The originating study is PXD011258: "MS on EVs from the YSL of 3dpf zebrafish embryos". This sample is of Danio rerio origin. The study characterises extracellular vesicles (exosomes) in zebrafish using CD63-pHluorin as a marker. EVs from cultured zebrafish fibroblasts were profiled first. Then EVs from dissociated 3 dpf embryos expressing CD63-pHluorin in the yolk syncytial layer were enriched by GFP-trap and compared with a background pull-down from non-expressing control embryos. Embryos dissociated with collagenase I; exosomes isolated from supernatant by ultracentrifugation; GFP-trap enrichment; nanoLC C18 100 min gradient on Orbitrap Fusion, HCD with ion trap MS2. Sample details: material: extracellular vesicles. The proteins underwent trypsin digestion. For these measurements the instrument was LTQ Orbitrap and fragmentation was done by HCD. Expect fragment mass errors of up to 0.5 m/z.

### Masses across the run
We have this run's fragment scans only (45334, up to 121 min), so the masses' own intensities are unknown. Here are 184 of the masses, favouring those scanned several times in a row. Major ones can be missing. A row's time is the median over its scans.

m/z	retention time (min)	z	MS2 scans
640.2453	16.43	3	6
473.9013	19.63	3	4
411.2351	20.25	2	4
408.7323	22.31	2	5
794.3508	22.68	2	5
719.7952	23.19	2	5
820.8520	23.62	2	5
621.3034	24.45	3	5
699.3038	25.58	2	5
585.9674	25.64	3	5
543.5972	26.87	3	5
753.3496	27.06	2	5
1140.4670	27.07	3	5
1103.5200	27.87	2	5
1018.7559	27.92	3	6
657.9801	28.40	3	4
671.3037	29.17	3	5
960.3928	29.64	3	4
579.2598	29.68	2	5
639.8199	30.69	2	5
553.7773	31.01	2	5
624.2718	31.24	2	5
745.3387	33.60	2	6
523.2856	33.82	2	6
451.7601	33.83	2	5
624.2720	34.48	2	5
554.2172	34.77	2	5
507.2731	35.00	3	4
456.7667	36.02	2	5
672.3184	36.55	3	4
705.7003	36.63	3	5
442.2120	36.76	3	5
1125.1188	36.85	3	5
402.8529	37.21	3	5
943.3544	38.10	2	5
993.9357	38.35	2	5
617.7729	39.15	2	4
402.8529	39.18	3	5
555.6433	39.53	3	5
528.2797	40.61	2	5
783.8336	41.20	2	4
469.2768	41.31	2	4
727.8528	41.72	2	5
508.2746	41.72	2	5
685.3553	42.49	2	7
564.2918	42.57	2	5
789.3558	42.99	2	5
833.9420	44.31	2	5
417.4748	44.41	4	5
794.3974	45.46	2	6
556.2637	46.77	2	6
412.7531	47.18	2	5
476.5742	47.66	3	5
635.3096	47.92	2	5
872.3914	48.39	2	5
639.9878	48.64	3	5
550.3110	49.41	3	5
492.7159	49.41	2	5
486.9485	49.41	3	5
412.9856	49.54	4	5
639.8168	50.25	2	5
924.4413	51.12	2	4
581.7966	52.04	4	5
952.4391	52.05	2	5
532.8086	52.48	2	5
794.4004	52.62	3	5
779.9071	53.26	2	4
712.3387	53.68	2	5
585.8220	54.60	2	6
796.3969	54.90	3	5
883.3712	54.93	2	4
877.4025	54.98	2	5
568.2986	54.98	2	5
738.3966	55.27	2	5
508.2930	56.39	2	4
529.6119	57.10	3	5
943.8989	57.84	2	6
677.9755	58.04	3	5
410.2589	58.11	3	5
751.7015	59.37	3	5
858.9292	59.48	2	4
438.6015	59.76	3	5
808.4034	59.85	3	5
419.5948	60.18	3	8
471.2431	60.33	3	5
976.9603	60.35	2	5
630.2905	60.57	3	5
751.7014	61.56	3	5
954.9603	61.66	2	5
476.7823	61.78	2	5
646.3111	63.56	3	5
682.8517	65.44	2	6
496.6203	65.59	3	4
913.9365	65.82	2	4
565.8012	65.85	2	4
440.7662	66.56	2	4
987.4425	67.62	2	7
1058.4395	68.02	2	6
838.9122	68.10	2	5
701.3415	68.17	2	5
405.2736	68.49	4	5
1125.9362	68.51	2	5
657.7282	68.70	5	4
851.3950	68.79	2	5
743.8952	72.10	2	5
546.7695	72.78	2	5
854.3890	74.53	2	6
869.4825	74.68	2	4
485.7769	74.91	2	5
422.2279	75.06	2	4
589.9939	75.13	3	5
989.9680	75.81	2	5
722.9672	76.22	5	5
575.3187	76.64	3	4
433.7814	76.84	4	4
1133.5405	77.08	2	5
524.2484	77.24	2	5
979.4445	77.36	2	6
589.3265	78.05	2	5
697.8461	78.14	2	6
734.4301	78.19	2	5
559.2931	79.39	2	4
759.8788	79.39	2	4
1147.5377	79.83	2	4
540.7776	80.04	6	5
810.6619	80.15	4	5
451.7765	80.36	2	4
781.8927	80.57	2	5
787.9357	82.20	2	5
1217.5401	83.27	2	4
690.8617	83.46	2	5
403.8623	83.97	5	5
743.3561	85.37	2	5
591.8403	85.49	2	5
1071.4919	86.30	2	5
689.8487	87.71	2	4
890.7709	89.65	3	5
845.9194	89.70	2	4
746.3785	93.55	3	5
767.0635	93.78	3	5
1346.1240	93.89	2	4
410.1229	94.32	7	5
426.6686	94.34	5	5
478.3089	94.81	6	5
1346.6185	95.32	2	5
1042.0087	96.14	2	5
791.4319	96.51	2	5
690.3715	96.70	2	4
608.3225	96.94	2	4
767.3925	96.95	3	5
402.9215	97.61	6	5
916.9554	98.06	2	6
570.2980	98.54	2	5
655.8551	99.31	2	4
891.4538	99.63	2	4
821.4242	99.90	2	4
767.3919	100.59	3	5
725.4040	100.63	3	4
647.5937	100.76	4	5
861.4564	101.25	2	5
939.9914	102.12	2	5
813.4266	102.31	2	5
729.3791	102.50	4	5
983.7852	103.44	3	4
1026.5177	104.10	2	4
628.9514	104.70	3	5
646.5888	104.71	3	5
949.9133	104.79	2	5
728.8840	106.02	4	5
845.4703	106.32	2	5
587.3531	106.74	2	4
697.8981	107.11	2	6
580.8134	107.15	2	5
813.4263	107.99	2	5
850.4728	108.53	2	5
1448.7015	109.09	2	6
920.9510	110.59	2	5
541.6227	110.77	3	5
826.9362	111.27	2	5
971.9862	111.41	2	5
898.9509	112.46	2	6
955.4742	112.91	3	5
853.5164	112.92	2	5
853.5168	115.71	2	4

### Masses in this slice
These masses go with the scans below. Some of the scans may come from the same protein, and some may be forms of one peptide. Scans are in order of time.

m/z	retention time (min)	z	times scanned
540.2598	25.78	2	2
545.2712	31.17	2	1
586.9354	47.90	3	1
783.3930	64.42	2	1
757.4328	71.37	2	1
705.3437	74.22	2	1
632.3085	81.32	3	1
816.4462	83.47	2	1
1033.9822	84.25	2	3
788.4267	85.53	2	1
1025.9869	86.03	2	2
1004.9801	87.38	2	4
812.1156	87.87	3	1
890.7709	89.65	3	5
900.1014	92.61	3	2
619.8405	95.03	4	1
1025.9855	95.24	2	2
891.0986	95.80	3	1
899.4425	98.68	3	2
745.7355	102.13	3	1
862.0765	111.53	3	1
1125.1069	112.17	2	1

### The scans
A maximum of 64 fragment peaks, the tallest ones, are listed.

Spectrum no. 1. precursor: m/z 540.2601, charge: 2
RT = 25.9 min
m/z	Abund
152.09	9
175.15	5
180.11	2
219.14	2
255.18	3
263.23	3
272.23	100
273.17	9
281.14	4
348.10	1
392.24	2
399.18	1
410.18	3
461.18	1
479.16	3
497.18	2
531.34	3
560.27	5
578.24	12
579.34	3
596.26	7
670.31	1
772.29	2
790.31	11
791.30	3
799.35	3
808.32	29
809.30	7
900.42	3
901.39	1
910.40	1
Fragment ions: 272.23 y2, 808.32 b7, 578.24 b5-18, 790.31 b7-18, 152.09 a1, 596.26 b5, 809.30 b7+i, 175.15 y1, 281.14 b2, 799.35 y7, 479.16 b4-18, 791.30 b7-18+i, 263.23 b2-18, 900.42 y8, 255.18 y2-17, 579.34 b5-18+i, 531.34 precursor-18(2+), 410.18 b3, 392.24 b3-18, 497.18 b4, 180.11 b1, 670.31 y6, 901.39 y8+i
Candidate: (+42.01)-HTESVPDPR
Posterior probability: 90%
Runners-up: none
Protein: Calcium-transporting ATPase (atp2a1, Q642Z0)

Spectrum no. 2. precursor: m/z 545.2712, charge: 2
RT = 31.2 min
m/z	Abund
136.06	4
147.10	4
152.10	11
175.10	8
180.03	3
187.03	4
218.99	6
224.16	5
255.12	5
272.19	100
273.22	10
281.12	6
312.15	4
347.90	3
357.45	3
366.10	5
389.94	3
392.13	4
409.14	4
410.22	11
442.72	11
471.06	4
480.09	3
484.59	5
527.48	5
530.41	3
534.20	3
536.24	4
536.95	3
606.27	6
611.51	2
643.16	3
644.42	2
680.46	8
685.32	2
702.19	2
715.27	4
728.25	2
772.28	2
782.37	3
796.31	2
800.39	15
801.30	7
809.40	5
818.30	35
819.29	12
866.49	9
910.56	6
Fragment ions: 272.19 y2, 818.30 b7, 800.39 b7-18, 819.29 b7+i, 152.10 a1, 410.22 b3, 175.10 y1, 680.46 y6, 801.30 b7-18+i, 606.27 b5, 910.56 y8, 281.12 b2, 255.12 y2-17, 809.40 y7, 392.13 b3-18, 536.24 precursor-18(2+), 180.03 b1, 685.32 b6-18
Candidate: (+42.01)-HTEPVPDPR
Posterior probability: 80%
Runners-up: none
Protein: a variant or close relative of Calcium-transporting ATPase (atp2a1, Q642Z0), if the peptide is right

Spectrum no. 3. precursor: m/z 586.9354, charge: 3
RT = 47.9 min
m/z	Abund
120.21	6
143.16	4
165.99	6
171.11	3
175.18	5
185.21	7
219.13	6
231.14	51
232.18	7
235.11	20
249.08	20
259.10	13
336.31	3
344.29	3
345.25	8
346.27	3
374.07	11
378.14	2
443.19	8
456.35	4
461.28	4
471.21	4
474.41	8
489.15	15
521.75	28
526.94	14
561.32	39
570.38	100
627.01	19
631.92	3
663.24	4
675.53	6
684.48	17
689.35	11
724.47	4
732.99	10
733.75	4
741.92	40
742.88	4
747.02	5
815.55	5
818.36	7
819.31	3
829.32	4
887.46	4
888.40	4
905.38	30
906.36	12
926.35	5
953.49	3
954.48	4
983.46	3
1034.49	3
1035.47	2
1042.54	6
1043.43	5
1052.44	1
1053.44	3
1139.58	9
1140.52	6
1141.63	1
Fragment ions: 570.38 y10(2+), 741.92 y13(2+), 561.32 y5, 905.38 y8, 521.75 y9(2+), 249.08 a2, 627.01 y11(2+), 684.48 y12(2+), 489.15 b4-18, 526.94 b9-18(2+), 259.10 b2-18, 906.36 y8+i, 689.35 y6, 374.07 b3-18, 732.99 y13-18(2+), 1139.58 y10, 345.25 y3, 474.41 y4, 818.36 y7, 1042.54 y9, 1140.52 y10+i, 120.21 immonium F, 815.55 y14(2+), 175.18 y1, 1043.43 y9+i, 887.46 y8-18, 471.21 b8(2+), 456.35 y4-18, 819.31 y7+i, 1052.44 b9-18
Candidate: EFDDLPHSEQSEAVR
Posterior probability: 99%
Runners-up: none
Protein: a variant or close relative of Calcium-transporting ATPase (atp2a1, Q642Z0)

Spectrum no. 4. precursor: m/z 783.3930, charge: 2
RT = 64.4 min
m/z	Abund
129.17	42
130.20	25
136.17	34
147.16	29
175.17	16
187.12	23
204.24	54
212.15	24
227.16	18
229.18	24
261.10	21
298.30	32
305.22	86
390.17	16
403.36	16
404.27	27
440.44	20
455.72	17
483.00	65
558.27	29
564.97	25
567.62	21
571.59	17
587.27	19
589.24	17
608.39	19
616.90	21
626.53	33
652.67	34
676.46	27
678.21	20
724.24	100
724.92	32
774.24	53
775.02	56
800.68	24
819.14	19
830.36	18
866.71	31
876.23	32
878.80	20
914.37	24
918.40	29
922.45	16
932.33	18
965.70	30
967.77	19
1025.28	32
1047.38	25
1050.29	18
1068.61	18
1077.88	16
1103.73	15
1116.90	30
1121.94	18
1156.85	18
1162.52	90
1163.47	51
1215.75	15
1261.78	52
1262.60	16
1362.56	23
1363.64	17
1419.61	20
Fragment ions: 1162.52 b10, 305.22 y3, 204.24 y2, 774.24 precursor-18(2+), 1261.78 b11, 1163.47 b10+i, 129.17 a1, 147.16 y1, 918.40 b8, 404.27 y4, 1362.56 b12, 187.12 y2-17, 440.44 b4, 1419.61 b13, 587.27 b5, 1363.64 b12+i, 1262.60 b11+i
Candidate: RIGIFSEDEDVTGK
Posterior probability: 99%
Runners-up: none
Protein: a variant or close relative of Calcium-transporting ATPase (atp2a1, Q642Z0)

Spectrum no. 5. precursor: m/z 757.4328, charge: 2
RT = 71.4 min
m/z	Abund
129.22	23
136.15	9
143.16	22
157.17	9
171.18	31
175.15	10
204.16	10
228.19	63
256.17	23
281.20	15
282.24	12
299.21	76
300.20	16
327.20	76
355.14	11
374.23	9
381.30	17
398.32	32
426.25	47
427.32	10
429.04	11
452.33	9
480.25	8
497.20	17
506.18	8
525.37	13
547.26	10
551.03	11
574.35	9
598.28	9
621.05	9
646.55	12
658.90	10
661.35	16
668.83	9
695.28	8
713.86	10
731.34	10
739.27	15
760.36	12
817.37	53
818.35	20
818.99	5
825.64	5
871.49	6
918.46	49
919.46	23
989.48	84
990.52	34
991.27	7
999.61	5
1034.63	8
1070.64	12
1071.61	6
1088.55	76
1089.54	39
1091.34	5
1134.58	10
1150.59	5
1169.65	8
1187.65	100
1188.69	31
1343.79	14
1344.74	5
Fragment ions: 1187.65 y12, 989.48 y10, 1088.55 y11, 327.20 b4, 299.21 y3-18 or a4, 228.19 b3, 817.37 y8, 918.46 y9, 426.25 b5, 1089.54 y11+i, 990.52 y10+i, 398.32 a5, 1188.69 y12+i, 171.18 b2, 919.46 y9+i, 143.16 a2, 818.35 y8+i, 661.35 y6, 1343.79 y14, 525.37 b6, 760.36 y7, 1070.64 y11-18, 204.16 y2, 427.32 b5+i, 547.26 y5, 1169.65 y12-18 or a13, 1344.74 y14+i, 825.64 a10
Candidate: AVGVVVATGVNTEIGK
Posterior probability: 99%
Runners-up: none
Protein: a variant or close relative of Calcium-transporting ATPase (atp2a1, Q642Z0)

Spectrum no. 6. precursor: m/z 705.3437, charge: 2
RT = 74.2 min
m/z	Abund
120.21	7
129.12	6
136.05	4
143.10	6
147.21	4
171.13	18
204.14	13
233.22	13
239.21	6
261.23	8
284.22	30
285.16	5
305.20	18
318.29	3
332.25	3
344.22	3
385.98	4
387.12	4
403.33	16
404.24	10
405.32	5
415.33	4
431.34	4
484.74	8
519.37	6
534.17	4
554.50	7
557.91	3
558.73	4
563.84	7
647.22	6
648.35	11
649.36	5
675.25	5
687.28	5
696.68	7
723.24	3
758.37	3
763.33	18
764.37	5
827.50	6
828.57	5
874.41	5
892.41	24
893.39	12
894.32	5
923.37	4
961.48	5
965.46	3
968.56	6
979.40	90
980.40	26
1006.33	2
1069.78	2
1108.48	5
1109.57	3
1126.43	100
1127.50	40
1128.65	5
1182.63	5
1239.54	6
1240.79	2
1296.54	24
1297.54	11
Compared with scan 4, this peptide measures about 156.10 Da lighter. Shared peaks include that scan's y1, y2, y3 and y4. Moved by the same mass: scan 4's b4 to 284.22 (b3 here), b5 to 431.34 (b4 here), b10 to 1006.33 (b9 here).
Fragment ions: 1126.43 y10, 979.40 y9, 1127.50 y10+i, 284.22 b3, 980.40 y9+i, 1296.54 y12, 892.41 y8, 305.20 y3, 763.33 y7, 171.13 b2, 403.33 a4, 204.14 y2, 893.39 y8+i, 648.35 y6, 1297.54 y12+i, 404.24 y4, 563.84 y10(2+), 120.21 immonium F, 143.10 a2, 1239.54 y11, 129.12 y1-18, 519.37 y5, 647.22 b6, 764.37 y7+i, 1108.48 y10-18, 649.36 y6+i, 961.48 y9-18, 431.34 b4, 147.21 y1, 1109.57 y10-18+i, 1006.33 b9
Candidate: IGIFSEDEDVTGK
Posterior probability: 99%
Runners-up: none
Protein: a variant or close relative of Calcium-transporting ATPase (atp2a1, Q642Z0)

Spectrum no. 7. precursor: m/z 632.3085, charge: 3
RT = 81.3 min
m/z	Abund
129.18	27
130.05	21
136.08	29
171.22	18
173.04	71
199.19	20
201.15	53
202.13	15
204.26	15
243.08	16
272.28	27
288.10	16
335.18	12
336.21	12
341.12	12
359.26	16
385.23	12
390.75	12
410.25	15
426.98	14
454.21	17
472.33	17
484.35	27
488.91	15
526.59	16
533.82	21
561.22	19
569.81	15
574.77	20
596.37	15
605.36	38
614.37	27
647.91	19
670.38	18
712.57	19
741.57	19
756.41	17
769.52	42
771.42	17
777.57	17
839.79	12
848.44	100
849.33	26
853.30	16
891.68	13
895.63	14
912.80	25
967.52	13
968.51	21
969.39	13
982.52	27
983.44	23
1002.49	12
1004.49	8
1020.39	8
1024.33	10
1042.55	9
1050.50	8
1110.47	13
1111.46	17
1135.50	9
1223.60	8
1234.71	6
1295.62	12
Fragment ions: 173.04 a2, 201.15 b2, 136.08 immonium Y, 129.18 y1-18, 982.52 y8, 912.80 y16(2+), 712.57 y12(2+), 647.91 y11(2+), 561.22 y5, 454.21 b5-18, 472.33 b5, 853.30 y7, 359.26 b4, 288.10 b3, 204.26 y2, 1110.47 y9, 341.12 b4-18, 335.18 y3, 1042.55 b10, 1223.60 y10
Candidate: AESAIEALKEYEPEMGK
Posterior probability: 99%
Runners-up: none
Protein: Calcium-transporting ATPase (atp2a1, Q642Z0)

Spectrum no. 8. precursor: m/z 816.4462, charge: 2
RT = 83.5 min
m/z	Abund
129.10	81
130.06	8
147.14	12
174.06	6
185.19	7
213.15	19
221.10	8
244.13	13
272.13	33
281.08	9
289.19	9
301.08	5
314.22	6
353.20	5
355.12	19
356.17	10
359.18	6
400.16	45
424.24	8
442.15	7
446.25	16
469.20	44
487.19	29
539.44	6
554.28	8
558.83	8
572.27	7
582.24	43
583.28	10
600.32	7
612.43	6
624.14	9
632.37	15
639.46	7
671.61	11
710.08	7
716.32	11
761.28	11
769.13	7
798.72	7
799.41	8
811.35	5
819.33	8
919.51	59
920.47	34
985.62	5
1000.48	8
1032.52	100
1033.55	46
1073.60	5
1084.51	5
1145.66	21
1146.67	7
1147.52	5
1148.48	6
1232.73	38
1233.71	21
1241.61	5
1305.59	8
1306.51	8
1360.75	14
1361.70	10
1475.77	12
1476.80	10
Fragment ions: 1032.52 y10, 129.10 a1, 919.51 y9, 1033.55 y10+i, 400.16 b3, 469.20 b4-18, 582.24 b5-18, 1232.73 y12, 920.47 y9+i, 272.13 b2, 487.19 b4, 1145.66 y11, 1233.71 y12+i, 446.25 y4, 632.37 y6, 1360.75 y13, 244.13 a2, 147.14 y1, 1475.77 y14, 761.28 y7, 1361.70 y13+i, 1476.80 y14+i, 1000.48 b9, 1146.67 y11+i, 600.32 b5, 572.27 a5, 359.18 y3
Candidate: (+57.02)-VDQSILTGESVSVIK
Posterior probability: 65%
Runners-up: (+57.02)-VDQSILTGESVSVLK - 25%
Protein: Calcium-transporting ATPase (atp2a1, Q642Z0)

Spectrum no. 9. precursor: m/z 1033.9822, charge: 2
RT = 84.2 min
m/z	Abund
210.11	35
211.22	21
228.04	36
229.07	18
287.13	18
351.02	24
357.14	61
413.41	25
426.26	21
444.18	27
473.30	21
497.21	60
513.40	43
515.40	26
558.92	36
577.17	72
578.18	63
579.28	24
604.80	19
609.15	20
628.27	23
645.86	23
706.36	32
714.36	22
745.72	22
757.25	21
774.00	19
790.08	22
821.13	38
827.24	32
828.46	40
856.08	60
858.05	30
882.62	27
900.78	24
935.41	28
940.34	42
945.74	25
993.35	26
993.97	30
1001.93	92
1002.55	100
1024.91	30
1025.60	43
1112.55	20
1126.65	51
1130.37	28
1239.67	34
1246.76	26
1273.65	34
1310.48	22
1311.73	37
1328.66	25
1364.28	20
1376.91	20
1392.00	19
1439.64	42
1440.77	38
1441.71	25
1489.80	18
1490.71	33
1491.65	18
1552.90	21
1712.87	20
Fragment ions: 577.17 y5, 357.14 b3, 497.21 b5-18, 856.08 y15(2+), 1126.65 y9, 1439.64 y12, 828.46 b8, 1440.77 y12+i, 228.04 b2, 210.11 b2-18, 1239.67 y10, 1490.71 b13, 706.36 y6, 1024.91 precursor-18(2+), 444.18 b4, 515.40 b5, 351.02 y3, 628.27 b6, 1310.48 y11, 1552.90 y13, 426.26 b4-18, 757.25 b7, 1491.65 b13+i
Candidate: (+42.01)-NAESAIEALKEYEPEM(+15.99)GK
Posterior probability: 85%
Runners-up: none
Protein: Calcium-transporting ATPase (atp2a1, Q642Z0)

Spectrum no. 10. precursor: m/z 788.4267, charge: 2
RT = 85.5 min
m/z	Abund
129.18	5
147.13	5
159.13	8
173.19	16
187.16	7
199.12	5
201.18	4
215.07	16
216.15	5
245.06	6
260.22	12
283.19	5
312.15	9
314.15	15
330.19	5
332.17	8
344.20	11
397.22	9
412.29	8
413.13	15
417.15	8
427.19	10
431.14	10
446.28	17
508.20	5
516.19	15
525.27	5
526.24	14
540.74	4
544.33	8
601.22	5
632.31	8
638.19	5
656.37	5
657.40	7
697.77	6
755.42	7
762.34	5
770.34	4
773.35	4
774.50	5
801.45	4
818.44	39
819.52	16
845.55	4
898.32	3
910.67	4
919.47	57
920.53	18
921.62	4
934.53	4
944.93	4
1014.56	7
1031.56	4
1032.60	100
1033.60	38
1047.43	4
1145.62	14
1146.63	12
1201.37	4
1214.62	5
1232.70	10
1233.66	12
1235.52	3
Fragment ions: 1032.60 y10, 919.47 y9, 818.44 y8, 1033.60 y10+i, 920.53 y9+i, 446.28 y4, 215.07 b2, 819.52 y8+i, 413.13 b4-18, 516.19 a5, 526.24 b5-18, 1145.62 y11, 1146.63 y11+i, 260.22 y2, 344.20 b3, 431.14 b4, 1232.70 y12, 544.33 b5, 632.31 y6, 187.16 a2, 657.40 b6, 129.18 y1-18, 147.13 y1, 1214.62 y12-18, 801.45 y8-17, 1031.56 b10
Candidate: VDQ(+0.98)SILTGESVSVIK
Posterior probability: 70%
Runners-up: VDQ(+0.98)SILTGESVSVLK - 25%
Protein: Calcium-transporting ATPase (atp2a1, Q642Z0)

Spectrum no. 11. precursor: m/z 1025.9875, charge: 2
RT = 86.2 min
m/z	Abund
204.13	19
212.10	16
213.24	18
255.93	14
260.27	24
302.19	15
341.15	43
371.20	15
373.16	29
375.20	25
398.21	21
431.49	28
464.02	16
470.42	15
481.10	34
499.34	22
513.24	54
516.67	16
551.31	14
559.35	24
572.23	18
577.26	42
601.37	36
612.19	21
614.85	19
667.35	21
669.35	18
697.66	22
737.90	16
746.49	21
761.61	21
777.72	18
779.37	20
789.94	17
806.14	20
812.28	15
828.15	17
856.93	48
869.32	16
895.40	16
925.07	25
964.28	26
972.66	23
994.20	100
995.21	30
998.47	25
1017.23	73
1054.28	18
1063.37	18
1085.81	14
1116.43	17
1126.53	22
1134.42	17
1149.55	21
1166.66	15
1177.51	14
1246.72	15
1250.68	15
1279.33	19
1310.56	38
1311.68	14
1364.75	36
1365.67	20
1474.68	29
Compared with scan 9, this peptide measures about 15.99 Da lighter. The peaks in common include that scan's y5, y9 and y11. Shifted by that mass: that scan's b2 to 212.10, b3 to 341.15, b5 to 499.34, b6 to 612.19, b8 to 812.28.
Fragment ions: 1017.23 precursor-18(2+), 341.15 b3, 577.26 y5, 1310.56 y11, 481.10 b5-18, 1474.68 b13, 998.47 y8, 559.35 y5-18, 1126.53 y9, 499.34 b5, 612.19 b6, 204.13 y2, 212.10 b2, 737.90 b13(2+), 869.32 y7, 812.28 b8, 1311.68 y11+i
Candidate: (+26.02)-NAESAIEALKEYEPEM(+15.99)GK
Posterior probability: 80%
Runners-up: none
Protein: Calcium-transporting ATPase (atp2a1, Q642Z0), if the peptide is right

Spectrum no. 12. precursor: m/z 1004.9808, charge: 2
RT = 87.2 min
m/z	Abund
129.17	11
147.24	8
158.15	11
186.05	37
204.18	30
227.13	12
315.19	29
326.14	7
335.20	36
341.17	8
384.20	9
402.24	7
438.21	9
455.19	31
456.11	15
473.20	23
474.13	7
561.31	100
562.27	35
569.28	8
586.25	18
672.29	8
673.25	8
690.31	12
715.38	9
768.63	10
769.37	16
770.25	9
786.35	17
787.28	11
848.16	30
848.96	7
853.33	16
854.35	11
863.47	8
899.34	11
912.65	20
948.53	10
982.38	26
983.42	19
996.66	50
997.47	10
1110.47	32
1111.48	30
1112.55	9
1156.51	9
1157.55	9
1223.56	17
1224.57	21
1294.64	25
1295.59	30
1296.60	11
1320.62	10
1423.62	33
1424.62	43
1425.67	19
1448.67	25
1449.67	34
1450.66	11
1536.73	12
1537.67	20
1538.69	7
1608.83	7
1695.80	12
Relative to scan 7, this peptide measures about 114.04 Da heavier. Recurring here: scan 7's y2, y3, y5, y7, y8, y9, y10 and y16(2+). Moved by the same mass: that scan's b2 to 315.19 (b3 here), b3 to 402.24 (b4 here), b4 to 473.20 (b5 here), b5 to 586.25 (b6 here), b10 to 1156.51 (b11 here).
Fragment ions: 561.31 y5, 186.05 b2, 335.20 y3, 562.27 y5+i, 1423.62 y12, 1110.47 y9, 455.19 b5-18, 204.18 y2, 848.16 y15(2+), 315.19 b3, 982.38 y8, 1294.64 y11, 1448.67 b13, 473.20 b5, 912.65 y16(2+), 983.42 y8+i, 586.25 b6, 1223.56 y10, 786.35 b8, 853.33 y7, 769.37 b8-17, 690.31 y6, 1536.73 y13, 158.15 a2, 129.17 y1-18, 854.35 y7+i, 899.34 b9, 1156.51 b11, 715.38 b7, 384.20 b4-18, 770.25 b8-17+i, 569.28 b6-17, 672.29 y6-18, 147.24 y1, 402.24 b4, 474.13 b5+i
Candidate: NAESAIEALKEYEPEMGK
Posterior probability: 99%
Runners-up: none
Protein: Calcium-transporting ATPase (atp2a1, Q642Z0)

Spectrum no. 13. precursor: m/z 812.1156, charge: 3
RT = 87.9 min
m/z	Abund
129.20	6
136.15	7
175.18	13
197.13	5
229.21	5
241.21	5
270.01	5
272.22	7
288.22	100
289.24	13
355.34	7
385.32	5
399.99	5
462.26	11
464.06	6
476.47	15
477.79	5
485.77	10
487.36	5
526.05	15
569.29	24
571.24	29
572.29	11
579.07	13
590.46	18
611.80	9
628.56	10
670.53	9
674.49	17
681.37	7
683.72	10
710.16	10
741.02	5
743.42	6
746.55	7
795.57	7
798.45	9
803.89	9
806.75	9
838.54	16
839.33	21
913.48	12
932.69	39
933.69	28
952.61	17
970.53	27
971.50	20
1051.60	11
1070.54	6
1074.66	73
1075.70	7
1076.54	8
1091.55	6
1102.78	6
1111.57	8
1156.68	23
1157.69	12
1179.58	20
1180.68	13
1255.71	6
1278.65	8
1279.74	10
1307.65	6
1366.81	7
Fragment ions: 288.22 y2, 932.69 b18(2+), 571.24 y5, 970.53 y9, 569.29 b5, 1156.68 y11, 971.50 y9+i, 1179.58 b11, 590.46 b11(2+) or y17(3+), 674.49 b13-18(2+), 952.61 y9-18, 838.54 b8, 476.47 b9(2+), 526.05 b10(2+), 1180.68 b11+i, 175.18 y1, 579.07 y11(2+), 913.48 y8, 1157.69 y11+i, 572.29 y5+i, 462.26 y13(3+), 1051.60 y10-18, 485.77 y9(2+), 683.72 b13(2+), 628.56 y12(2+), 670.53 y6, 798.45 y7, 1278.65 b12, 1366.81 y13-18, 1255.71 y12, 399.99 y7(2+), 385.32 y3-18
Candidate: AREIVPGDIVEVSVGDKVPADIR
Posterior probability: 99%
Runners-up: none
Protein: Calcium-transporting ATPase (atp2a1, Q642Z0)

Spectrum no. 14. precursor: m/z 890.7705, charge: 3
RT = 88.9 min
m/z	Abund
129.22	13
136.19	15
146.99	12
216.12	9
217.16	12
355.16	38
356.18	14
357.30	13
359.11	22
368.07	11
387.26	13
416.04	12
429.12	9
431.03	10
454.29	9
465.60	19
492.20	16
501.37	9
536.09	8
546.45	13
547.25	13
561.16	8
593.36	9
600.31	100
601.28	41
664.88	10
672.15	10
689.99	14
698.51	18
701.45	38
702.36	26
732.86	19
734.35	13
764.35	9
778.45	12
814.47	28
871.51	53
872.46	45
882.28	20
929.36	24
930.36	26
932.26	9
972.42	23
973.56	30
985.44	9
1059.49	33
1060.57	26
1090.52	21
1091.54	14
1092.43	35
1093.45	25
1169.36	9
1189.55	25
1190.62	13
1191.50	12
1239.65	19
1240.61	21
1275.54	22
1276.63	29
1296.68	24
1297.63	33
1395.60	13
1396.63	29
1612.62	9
Fragment ions: 600.31 y5, 871.51 y8 or y16(2+), 601.28 y5+i, 701.45 y6, 1092.43 b9, 1059.49 y10, 814.47 y7, 1060.57 y10+i, 1093.45 b9+i, 929.36 b8, 972.42 y9, 1275.54 y12, 359.11 b3, 1239.65 b10, 732.86 b13-18(2+), 698.51 b12(2+), 1395.60 b12, 146.99 y1, 985.44 b18(2+)
Candidate: KETPEC(+57.02)LAYFGVSESTGLTPEQVK
Posterior probability: 99%
Runners-up: none
Protein: Calcium-transporting ATPase (atp2a1, Q642Z0)

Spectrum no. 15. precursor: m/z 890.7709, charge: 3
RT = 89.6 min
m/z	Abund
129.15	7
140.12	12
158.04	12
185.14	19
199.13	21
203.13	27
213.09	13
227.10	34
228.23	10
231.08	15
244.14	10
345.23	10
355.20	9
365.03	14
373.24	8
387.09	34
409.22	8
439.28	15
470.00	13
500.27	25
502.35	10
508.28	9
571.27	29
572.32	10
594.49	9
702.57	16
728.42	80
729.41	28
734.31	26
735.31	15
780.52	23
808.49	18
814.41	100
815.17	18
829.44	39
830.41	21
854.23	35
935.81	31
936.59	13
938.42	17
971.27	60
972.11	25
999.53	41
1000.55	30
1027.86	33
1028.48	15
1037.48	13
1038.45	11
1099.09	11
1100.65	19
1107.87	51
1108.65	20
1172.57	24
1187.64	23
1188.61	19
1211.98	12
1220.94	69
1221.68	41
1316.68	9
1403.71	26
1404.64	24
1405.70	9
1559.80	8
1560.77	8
Fragment ions: 814.41 y22(3+), 728.42 y6, 1220.94 y22(2+), 971.27 y18(2+), 1107.87 y20(2+), 999.53 y9, 829.44 y7, 854.23 y16(2+), 1027.86 y19(2+), 935.81 y17(2+), 1000.55 y9+i, 729.41 y6+i, 203.13 a2, 1403.71 y13, 500.27 y9(2+), 1172.57 y21(2+), 1404.64 y13+i, 1187.64 y11, 780.52 y15(2+), 830.41 y7+i, 1100.65 y10, 1188.61 y11+i, 702.57 y13(2+), 231.08 b2, 213.09 b2-18, 502.35 y4, 594.49 y11(2+), 1316.68 y12, 1560.77 y15+i, 1559.80 y15, 129.15 y1-18
Candidate: ETPEC(+57.02)LAYFGVSESTGLTPEQVKK
Posterior probability: 99%
Runners-up: none
Protein: Calcium-transporting ATPase (atp2a1, Q642Z0)

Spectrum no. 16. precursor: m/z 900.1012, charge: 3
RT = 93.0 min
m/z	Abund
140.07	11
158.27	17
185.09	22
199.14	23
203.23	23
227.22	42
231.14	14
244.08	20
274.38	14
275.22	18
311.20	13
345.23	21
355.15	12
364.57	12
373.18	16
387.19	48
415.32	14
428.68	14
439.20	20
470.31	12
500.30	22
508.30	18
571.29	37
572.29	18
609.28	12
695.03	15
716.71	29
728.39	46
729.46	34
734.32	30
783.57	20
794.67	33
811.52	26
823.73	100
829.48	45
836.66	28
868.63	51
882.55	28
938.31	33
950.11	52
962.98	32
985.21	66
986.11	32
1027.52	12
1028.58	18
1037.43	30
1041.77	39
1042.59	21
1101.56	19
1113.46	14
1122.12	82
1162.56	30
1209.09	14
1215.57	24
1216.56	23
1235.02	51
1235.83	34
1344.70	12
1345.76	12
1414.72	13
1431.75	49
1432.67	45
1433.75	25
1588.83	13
Fragment ions: 823.73 y22(3+), 985.21 y18(2+), 1235.02 y22(2+), 1431.75 y13, 728.39 y6, 829.48 y7, 1432.67 y13+i, 1041.77 y19(2+), 794.67 y15(2+), 716.71 y13(2+), 811.52 y7-18, 1215.57 y11, 203.23 a2, 1216.56 y11+i, 500.30 y9(2+), 439.20 b4-18, 275.22 y2, 695.03 y19(3+), 415.32 y7(2+), 231.14 b2, 1414.72 y13-17, 1344.70 y12, 1345.76 y12+i
Candidate: ETPEC(+57.02)LAYFGVSES(+27.99)TGLTPEQVKK
Posterior probability: 20%
Runners-up: ETPEC(+57.02)LAYFGVSEST(+27.99)GLTPEQVKK - 15%
Protein: Calcium-transporting ATPase (atp2a1, Q642Z0), if the peptide is right

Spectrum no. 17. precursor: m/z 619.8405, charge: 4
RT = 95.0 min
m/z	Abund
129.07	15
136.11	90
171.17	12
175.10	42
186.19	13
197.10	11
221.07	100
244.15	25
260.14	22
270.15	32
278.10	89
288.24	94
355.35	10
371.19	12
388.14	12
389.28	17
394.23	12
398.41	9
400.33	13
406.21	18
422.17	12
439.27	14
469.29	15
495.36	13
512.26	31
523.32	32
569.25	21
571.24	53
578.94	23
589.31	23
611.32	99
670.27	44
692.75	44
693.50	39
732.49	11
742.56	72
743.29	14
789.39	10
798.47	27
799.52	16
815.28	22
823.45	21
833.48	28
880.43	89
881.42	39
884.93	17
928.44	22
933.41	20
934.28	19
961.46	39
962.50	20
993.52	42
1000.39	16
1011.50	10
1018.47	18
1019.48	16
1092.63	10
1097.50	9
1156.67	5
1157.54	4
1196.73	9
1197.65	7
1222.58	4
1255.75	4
Relative to scan 13, the neutral mass is about 42.01 Da heavier. The peaks in common include that scan's y1, y2, y5, y6, y7, y11, y11(2+) and y12. Shifted by that mass: that scan's b8 to 880.43.
Fragment ions: 611.32 b5 or b11(2+), 288.24 y2, 880.43 b8, 742.56 y14(2+), 571.24 y5, 670.27 y6, 692.75 y13(2+), 175.10 y1, 993.52 b9, 881.42 b8+i, 270.15 b2, 512.26 b4, 798.47 y7, 578.94 y11(2+), 933.41 y18(2+), 884.93 y17(2+), 799.52 y7+i, 495.36 y14(3+) or b4-17, 371.19 a3, 1092.63 b10, 1156.67 y11, 1157.54 y11+i, 1255.75 y12
Candidate: (+42.01)-AREIVPGDIVEVSVGDKVPADIR
Posterior probability: 70%
Runners-up: none
Protein: Calcium-transporting ATPase (atp2a1, Q642Z0), if the peptide is right

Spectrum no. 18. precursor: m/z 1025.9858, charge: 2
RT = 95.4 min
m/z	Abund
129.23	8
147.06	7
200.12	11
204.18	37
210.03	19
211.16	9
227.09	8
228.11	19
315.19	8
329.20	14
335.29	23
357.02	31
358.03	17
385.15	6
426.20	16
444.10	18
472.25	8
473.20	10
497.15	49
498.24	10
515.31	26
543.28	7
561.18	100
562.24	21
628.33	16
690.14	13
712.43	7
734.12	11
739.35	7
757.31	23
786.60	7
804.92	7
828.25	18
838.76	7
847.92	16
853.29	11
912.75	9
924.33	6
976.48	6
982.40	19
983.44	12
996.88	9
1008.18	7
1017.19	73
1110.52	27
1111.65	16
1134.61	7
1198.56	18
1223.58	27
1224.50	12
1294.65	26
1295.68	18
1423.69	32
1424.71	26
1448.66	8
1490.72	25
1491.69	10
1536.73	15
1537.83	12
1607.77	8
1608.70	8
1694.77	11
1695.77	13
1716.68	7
Against scan 9, the neutral mass is about 15.99 Da lighter. Shared peaks include that scan's b2, b3, b4, b5, b6, b7, b8 and b13. Moved by the same mass: scan 9's y3 to 335.29, y5 to 561.18, y9 to 1110.52, y10 to 1223.58, y11 to 1294.65.
Fragment ions: 561.18 y5, 1017.19 precursor-18(2+), 497.15 b5-18, 204.18 y2, 1423.69 y12, 357.02 b3, 1223.58 y10, 1110.52 y9, 1294.65 y11, 515.31 b5, 1424.71 y12+i, 1490.72 b13, 335.29 y3, 757.31 b7, 562.24 y5+i, 982.40 y8, 210.03 b2-18, 228.11 b2, 1295.68 y11+i, 828.25 b8, 444.10 b4, 1198.56 b11, 847.92 y15(2+), 1111.65 y9+i, 426.20 b4-18, 628.33 b6, 1536.73 y13, 329.20 a3, 1695.77 y15+i, 1537.83 y13+i, 983.44 y8+i, 1224.50 y10+i, 853.29 y7, 200.12 a2, 1694.77 y15, 1491.69 b13+i, 912.75 y16(2+), 1608.70 y14+i, 1607.77 y14, 712.43 y12(2+), 739.35 b7-18, 543.28 y5-18, 1716.68 b15, 147.06 y1, 838.76 y15-18(2+)
Candidate: (+42.01)-NAESAIEALKEYEPEMGK
Posterior probability: 85%
Runners-up: none
Protein: Calcium-transporting ATPase (atp2a1, Q642Z0)

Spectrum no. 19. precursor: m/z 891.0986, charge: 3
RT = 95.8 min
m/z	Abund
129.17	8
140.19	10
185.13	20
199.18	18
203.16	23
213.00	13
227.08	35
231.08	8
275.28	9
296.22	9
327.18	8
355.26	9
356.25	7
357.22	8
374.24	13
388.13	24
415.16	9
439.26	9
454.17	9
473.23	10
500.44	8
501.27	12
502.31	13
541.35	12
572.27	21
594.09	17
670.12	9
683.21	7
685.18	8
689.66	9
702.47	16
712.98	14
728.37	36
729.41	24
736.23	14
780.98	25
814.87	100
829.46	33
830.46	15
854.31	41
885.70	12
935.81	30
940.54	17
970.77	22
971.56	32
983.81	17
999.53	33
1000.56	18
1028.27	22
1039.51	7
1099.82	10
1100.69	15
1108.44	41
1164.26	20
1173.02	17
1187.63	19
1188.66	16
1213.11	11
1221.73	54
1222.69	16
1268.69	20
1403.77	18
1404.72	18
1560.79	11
Fragment ions: none
Candidate: no confident match

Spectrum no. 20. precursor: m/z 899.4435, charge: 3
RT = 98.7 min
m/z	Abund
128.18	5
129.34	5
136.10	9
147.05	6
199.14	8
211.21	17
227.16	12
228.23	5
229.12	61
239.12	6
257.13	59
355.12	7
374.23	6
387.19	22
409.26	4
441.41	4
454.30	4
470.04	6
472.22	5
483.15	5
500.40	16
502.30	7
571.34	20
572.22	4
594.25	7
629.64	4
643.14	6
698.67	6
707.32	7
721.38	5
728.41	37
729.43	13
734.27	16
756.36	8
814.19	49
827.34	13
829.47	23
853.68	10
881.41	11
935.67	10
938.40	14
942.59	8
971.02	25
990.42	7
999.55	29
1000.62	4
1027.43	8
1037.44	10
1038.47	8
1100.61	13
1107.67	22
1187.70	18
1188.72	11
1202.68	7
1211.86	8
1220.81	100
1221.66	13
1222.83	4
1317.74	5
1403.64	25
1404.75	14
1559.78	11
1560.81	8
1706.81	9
Against scan 15, the neutral mass is about 26.02 Da heavier. Shared peaks include scan 15's y13, y15, y17(2+), y18(2+), y19(2+), y20(2+), y22(2+) and y22(3+). Shifted by that mass: that scan's b2 to 257.13.
Fragment ions: 1220.81 y22(2+), 229.12 a2, 257.13 b2, 814.19 y22(3+), 728.41 y6, 999.55 y9, 1403.64 y13, 971.02 y18(2+), 829.47 y7, 1107.67 y20(2+), 1187.70 y11, 500.40 y9(2+), 1404.75 y13+i, 1100.61 y10, 827.34 b7, 729.43 y6+i, 1559.78 y15, 1188.72 y11+i, 935.67 y17(2+), 136.10 immonium Y, 1706.81 y16, 1560.81 y15+i, 942.59 y8, 1027.43 y19(2+), 756.36 b6, 990.42 b8, 1202.68 b22-18(2+), 502.30 y4, 594.25 y11(2+), 374.23 y3, 147.05 y1, 643.14 b5, 239.12 b2-18, 483.15 b4, 128.18 a1, 1000.62 y9+i
Candidate: (+26.02)-ETPEC(+57.02)LAYFGVSESTGLTPEQVKK
Posterior probability: 90%
Runners-up: none
Protein: Calcium-transporting ATPase (atp2a1, Q642Z0)

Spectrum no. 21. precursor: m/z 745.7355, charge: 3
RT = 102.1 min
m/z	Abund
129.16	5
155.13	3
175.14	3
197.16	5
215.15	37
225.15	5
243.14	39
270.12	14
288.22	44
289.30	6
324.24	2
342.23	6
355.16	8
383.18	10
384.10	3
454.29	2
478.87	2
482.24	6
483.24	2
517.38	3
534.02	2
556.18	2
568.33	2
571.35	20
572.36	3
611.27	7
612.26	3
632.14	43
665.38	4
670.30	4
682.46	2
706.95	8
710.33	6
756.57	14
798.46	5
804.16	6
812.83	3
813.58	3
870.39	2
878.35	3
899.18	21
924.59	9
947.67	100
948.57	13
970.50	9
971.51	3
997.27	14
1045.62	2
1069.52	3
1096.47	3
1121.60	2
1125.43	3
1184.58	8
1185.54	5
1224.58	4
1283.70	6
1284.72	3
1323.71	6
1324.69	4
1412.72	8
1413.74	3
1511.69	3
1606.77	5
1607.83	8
Against scan 13, this peptide measures about 199.14 Da lighter. The peaks in common include scan 13's y1, y2, y5, y6, y7 and y9.
Fragment ions: 947.67 y18(2+), 288.22 y2, 632.14 y18(3+), 243.14 b2, 215.15 a2, 899.18 y17(2+), 571.35 y5, 756.57 y14(2+), 270.12 y2-18, 997.27 y19(2+), 924.59 a9, 970.50 y9, 1607.83 y15-17, 1412.72 y13, 706.95 y13(2+), 1184.58 y11, 611.27 b6, 1283.70 y12, 342.23 b3, 710.33 b14-18(2+), 225.15 b2-18, 1185.54 y11+i, 798.46 y7, 670.30 y6, 971.51 y9+i, 1413.74 y13+i, 1069.52 y10, 1284.72 y12+i, 517.38 b10-18(2+), 175.14 y1, 612.26 b6+i, 572.36 y5+i, 1511.69 y14, 870.39 y16(2+), 324.24 b3-18
Candidate: EIVPGDIVEVS(+27.99)VGDKVPADIR
Posterior probability: 90%
Runners-up: none
Protein: Calcium-transporting ATPase (atp2a1, Q642Z0)

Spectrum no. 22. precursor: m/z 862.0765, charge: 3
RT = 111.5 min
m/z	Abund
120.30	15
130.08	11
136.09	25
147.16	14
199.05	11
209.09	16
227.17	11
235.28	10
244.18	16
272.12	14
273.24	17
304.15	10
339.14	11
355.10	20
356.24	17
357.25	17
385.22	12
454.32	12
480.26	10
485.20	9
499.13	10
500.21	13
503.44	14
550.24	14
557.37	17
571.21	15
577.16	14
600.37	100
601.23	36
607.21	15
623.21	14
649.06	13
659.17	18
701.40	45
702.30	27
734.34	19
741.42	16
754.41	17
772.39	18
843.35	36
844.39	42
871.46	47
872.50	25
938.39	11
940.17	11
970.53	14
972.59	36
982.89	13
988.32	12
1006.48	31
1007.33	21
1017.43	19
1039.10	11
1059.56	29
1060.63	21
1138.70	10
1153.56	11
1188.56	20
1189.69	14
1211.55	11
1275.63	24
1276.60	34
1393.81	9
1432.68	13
Compared with scan 14, this peptide measures about 86.08 Da lighter. The peaks in common include scan 14's y1, y5, y6, y9, y10 and y12. Shifted by that mass: scan 14's b3 to 273.24 (b2 here), b8 to 843.35 (b7 here), b9 to 1006.48 (b8 here), b10 to 1153.56 (b9 here).
Fragment ions: 600.37 y5, 871.46 y8, 701.40 y6, 601.23 y5+i, 843.35 b7, 972.59 y9, 1006.48 b8, 1059.56 y10, 872.50 y8+i, 136.09 immonium Y, 1275.63 y12, 1007.33 b8+i, 1060.63 y10+i, 1188.56 y11, 772.39 b6, 659.17 b5, 754.41 b13-18(2+) or b6-18, 273.24 b2, 1189.69 y11+i, 147.16 y1, 988.32 b8-18, 130.08 y1-17, 1153.56 b9, 499.13 b4
Candidate: (+42.01)-ETPEC(+57.02)LAYFGVSESTGLTPEQVK
Posterior probability: 85%
Runners-up: none
Protein: Calcium-transporting ATPase (atp2a1, Q642Z0)

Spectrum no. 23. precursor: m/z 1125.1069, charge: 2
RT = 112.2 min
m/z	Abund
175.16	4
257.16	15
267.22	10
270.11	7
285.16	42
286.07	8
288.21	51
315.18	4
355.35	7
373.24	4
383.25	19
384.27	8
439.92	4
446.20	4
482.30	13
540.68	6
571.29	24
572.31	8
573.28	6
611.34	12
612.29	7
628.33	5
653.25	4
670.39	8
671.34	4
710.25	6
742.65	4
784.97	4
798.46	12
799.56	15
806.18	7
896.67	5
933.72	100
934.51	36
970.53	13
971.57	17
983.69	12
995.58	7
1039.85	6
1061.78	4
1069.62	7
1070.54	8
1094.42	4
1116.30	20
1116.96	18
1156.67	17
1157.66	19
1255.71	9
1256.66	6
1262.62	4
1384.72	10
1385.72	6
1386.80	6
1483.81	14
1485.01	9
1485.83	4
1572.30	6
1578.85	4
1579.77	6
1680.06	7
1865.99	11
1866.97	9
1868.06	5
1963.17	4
Relative to scan 21, the neutral mass is about 14.01 Da heavier. Recurring here: scan 21's y1, y2, y5, y6, y7, y9 and y10.
Fragment ions: 933.72 y18(2+), 288.21 y2, 285.16 b2, 571.29 y5, 1116.30 precursor-18(2+), 1116.96 precursor-17(2+), 1156.67 y11, 257.16 a2, 1483.81 y14, 970.53 y9, 798.46 y7, 1865.99 y18, 267.22 b2-18, 1384.72 y13, 1866.97 y18+i, 1485.01 y14+i, 1255.71 y12, 572.31 y5+i, 670.39 y6, 1069.62 y10, 270.11 y2-18, 1256.66 y12+i, 1039.85 y20(2+), 1385.72 y13+i, 628.33 y12(2+), 653.25 b6, 1262.62 b12-17, 742.65 y14(2+), 1578.85 y15-18, 175.16 y1, 671.34 y6+i
Candidate: (+42.01)-EIVPGDIVEVSVGDKVPADIR
Posterior probability: 85%
Runners-up: none
Protein: Calcium-transporting ATPase (atp2a1, Q642Z0)

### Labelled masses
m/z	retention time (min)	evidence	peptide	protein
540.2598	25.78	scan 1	(+42.01)-HTESVPDPR	atp2a1
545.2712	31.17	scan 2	(+42.01)-HTEPVPDPR (uncertain)	a variant or close relative of atp2a1, if the peptide is right
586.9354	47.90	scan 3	EFDDLPHSEQSEAVR	a variant or close relative of atp2a1
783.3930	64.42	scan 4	RIGIFSEDEDVTGK	a variant or close relative of atp2a1
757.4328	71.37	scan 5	AVGVVVATGVNTEIGK	a variant or close relative of atp2a1
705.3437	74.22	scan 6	IGIFSEDEDVTGK	a variant or close relative of atp2a1
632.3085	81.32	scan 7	AESAIEALKEYEPEMGK	atp2a1
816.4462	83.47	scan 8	(+57.02)-VDQSILTGESVSVIK (I or L uncertain)	atp2a1
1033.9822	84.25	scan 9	(+42.01)-NAESAIEALKEYEPEM(+15.99)GK	atp2a1
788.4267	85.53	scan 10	VDQ(+0.98)SILTGESVSVIK (I or L uncertain)	atp2a1
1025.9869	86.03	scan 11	(+26.02)-NAESAIEALKEYEPEM(+15.99)GK (uncertain)	atp2a1, if the peptide is right
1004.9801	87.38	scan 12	NAESAIEALKEYEPEMGK	atp2a1
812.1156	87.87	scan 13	AREIVPGDIVEVSVGDKVPADIR	atp2a1
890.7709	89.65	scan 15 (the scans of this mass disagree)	ETPEC(+57.02)LAYFGVSESTGLTPEQVKK	atp2a1
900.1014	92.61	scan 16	ETPEC(+57.02)LAYFGVSES(+27.99)TGLTPEQVKK (only a guess)	atp2a1, if the peptide is right
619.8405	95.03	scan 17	(+42.01)-AREIVPGDIVEVSVGDKVPADIR (uncertain)	atp2a1, if the peptide is right
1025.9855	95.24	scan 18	(+42.01)-NAESAIEALKEYEPEMGK	atp2a1
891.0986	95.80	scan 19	unknown	-
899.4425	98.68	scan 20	(+26.02)-ETPEC(+57.02)LAYFGVSESTGLTPEQVKK	atp2a1
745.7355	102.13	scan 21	EIVPGDIVEVS(+27.99)VGDKVPADIR	atp2a1
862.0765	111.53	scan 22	(+42.01)-ETPEC(+57.02)LAYFGVSESTGLTPEQVK	atp2a1
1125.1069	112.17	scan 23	(+42.01)-EIVPGDIVEVSVGDKVPADIR	atp2a1

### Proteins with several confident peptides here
- Scans 1, 3, 4, 5, 6, 7, 8, 9, 10, 12, 13, 14, 15, 18, 20, 21, 22 and 23: 13 peptides of Calcium-transporting ATPase (atp2a1, Q642Z0) or of its close relatives. Scans 2, 11, 16 and 17 may belong here too.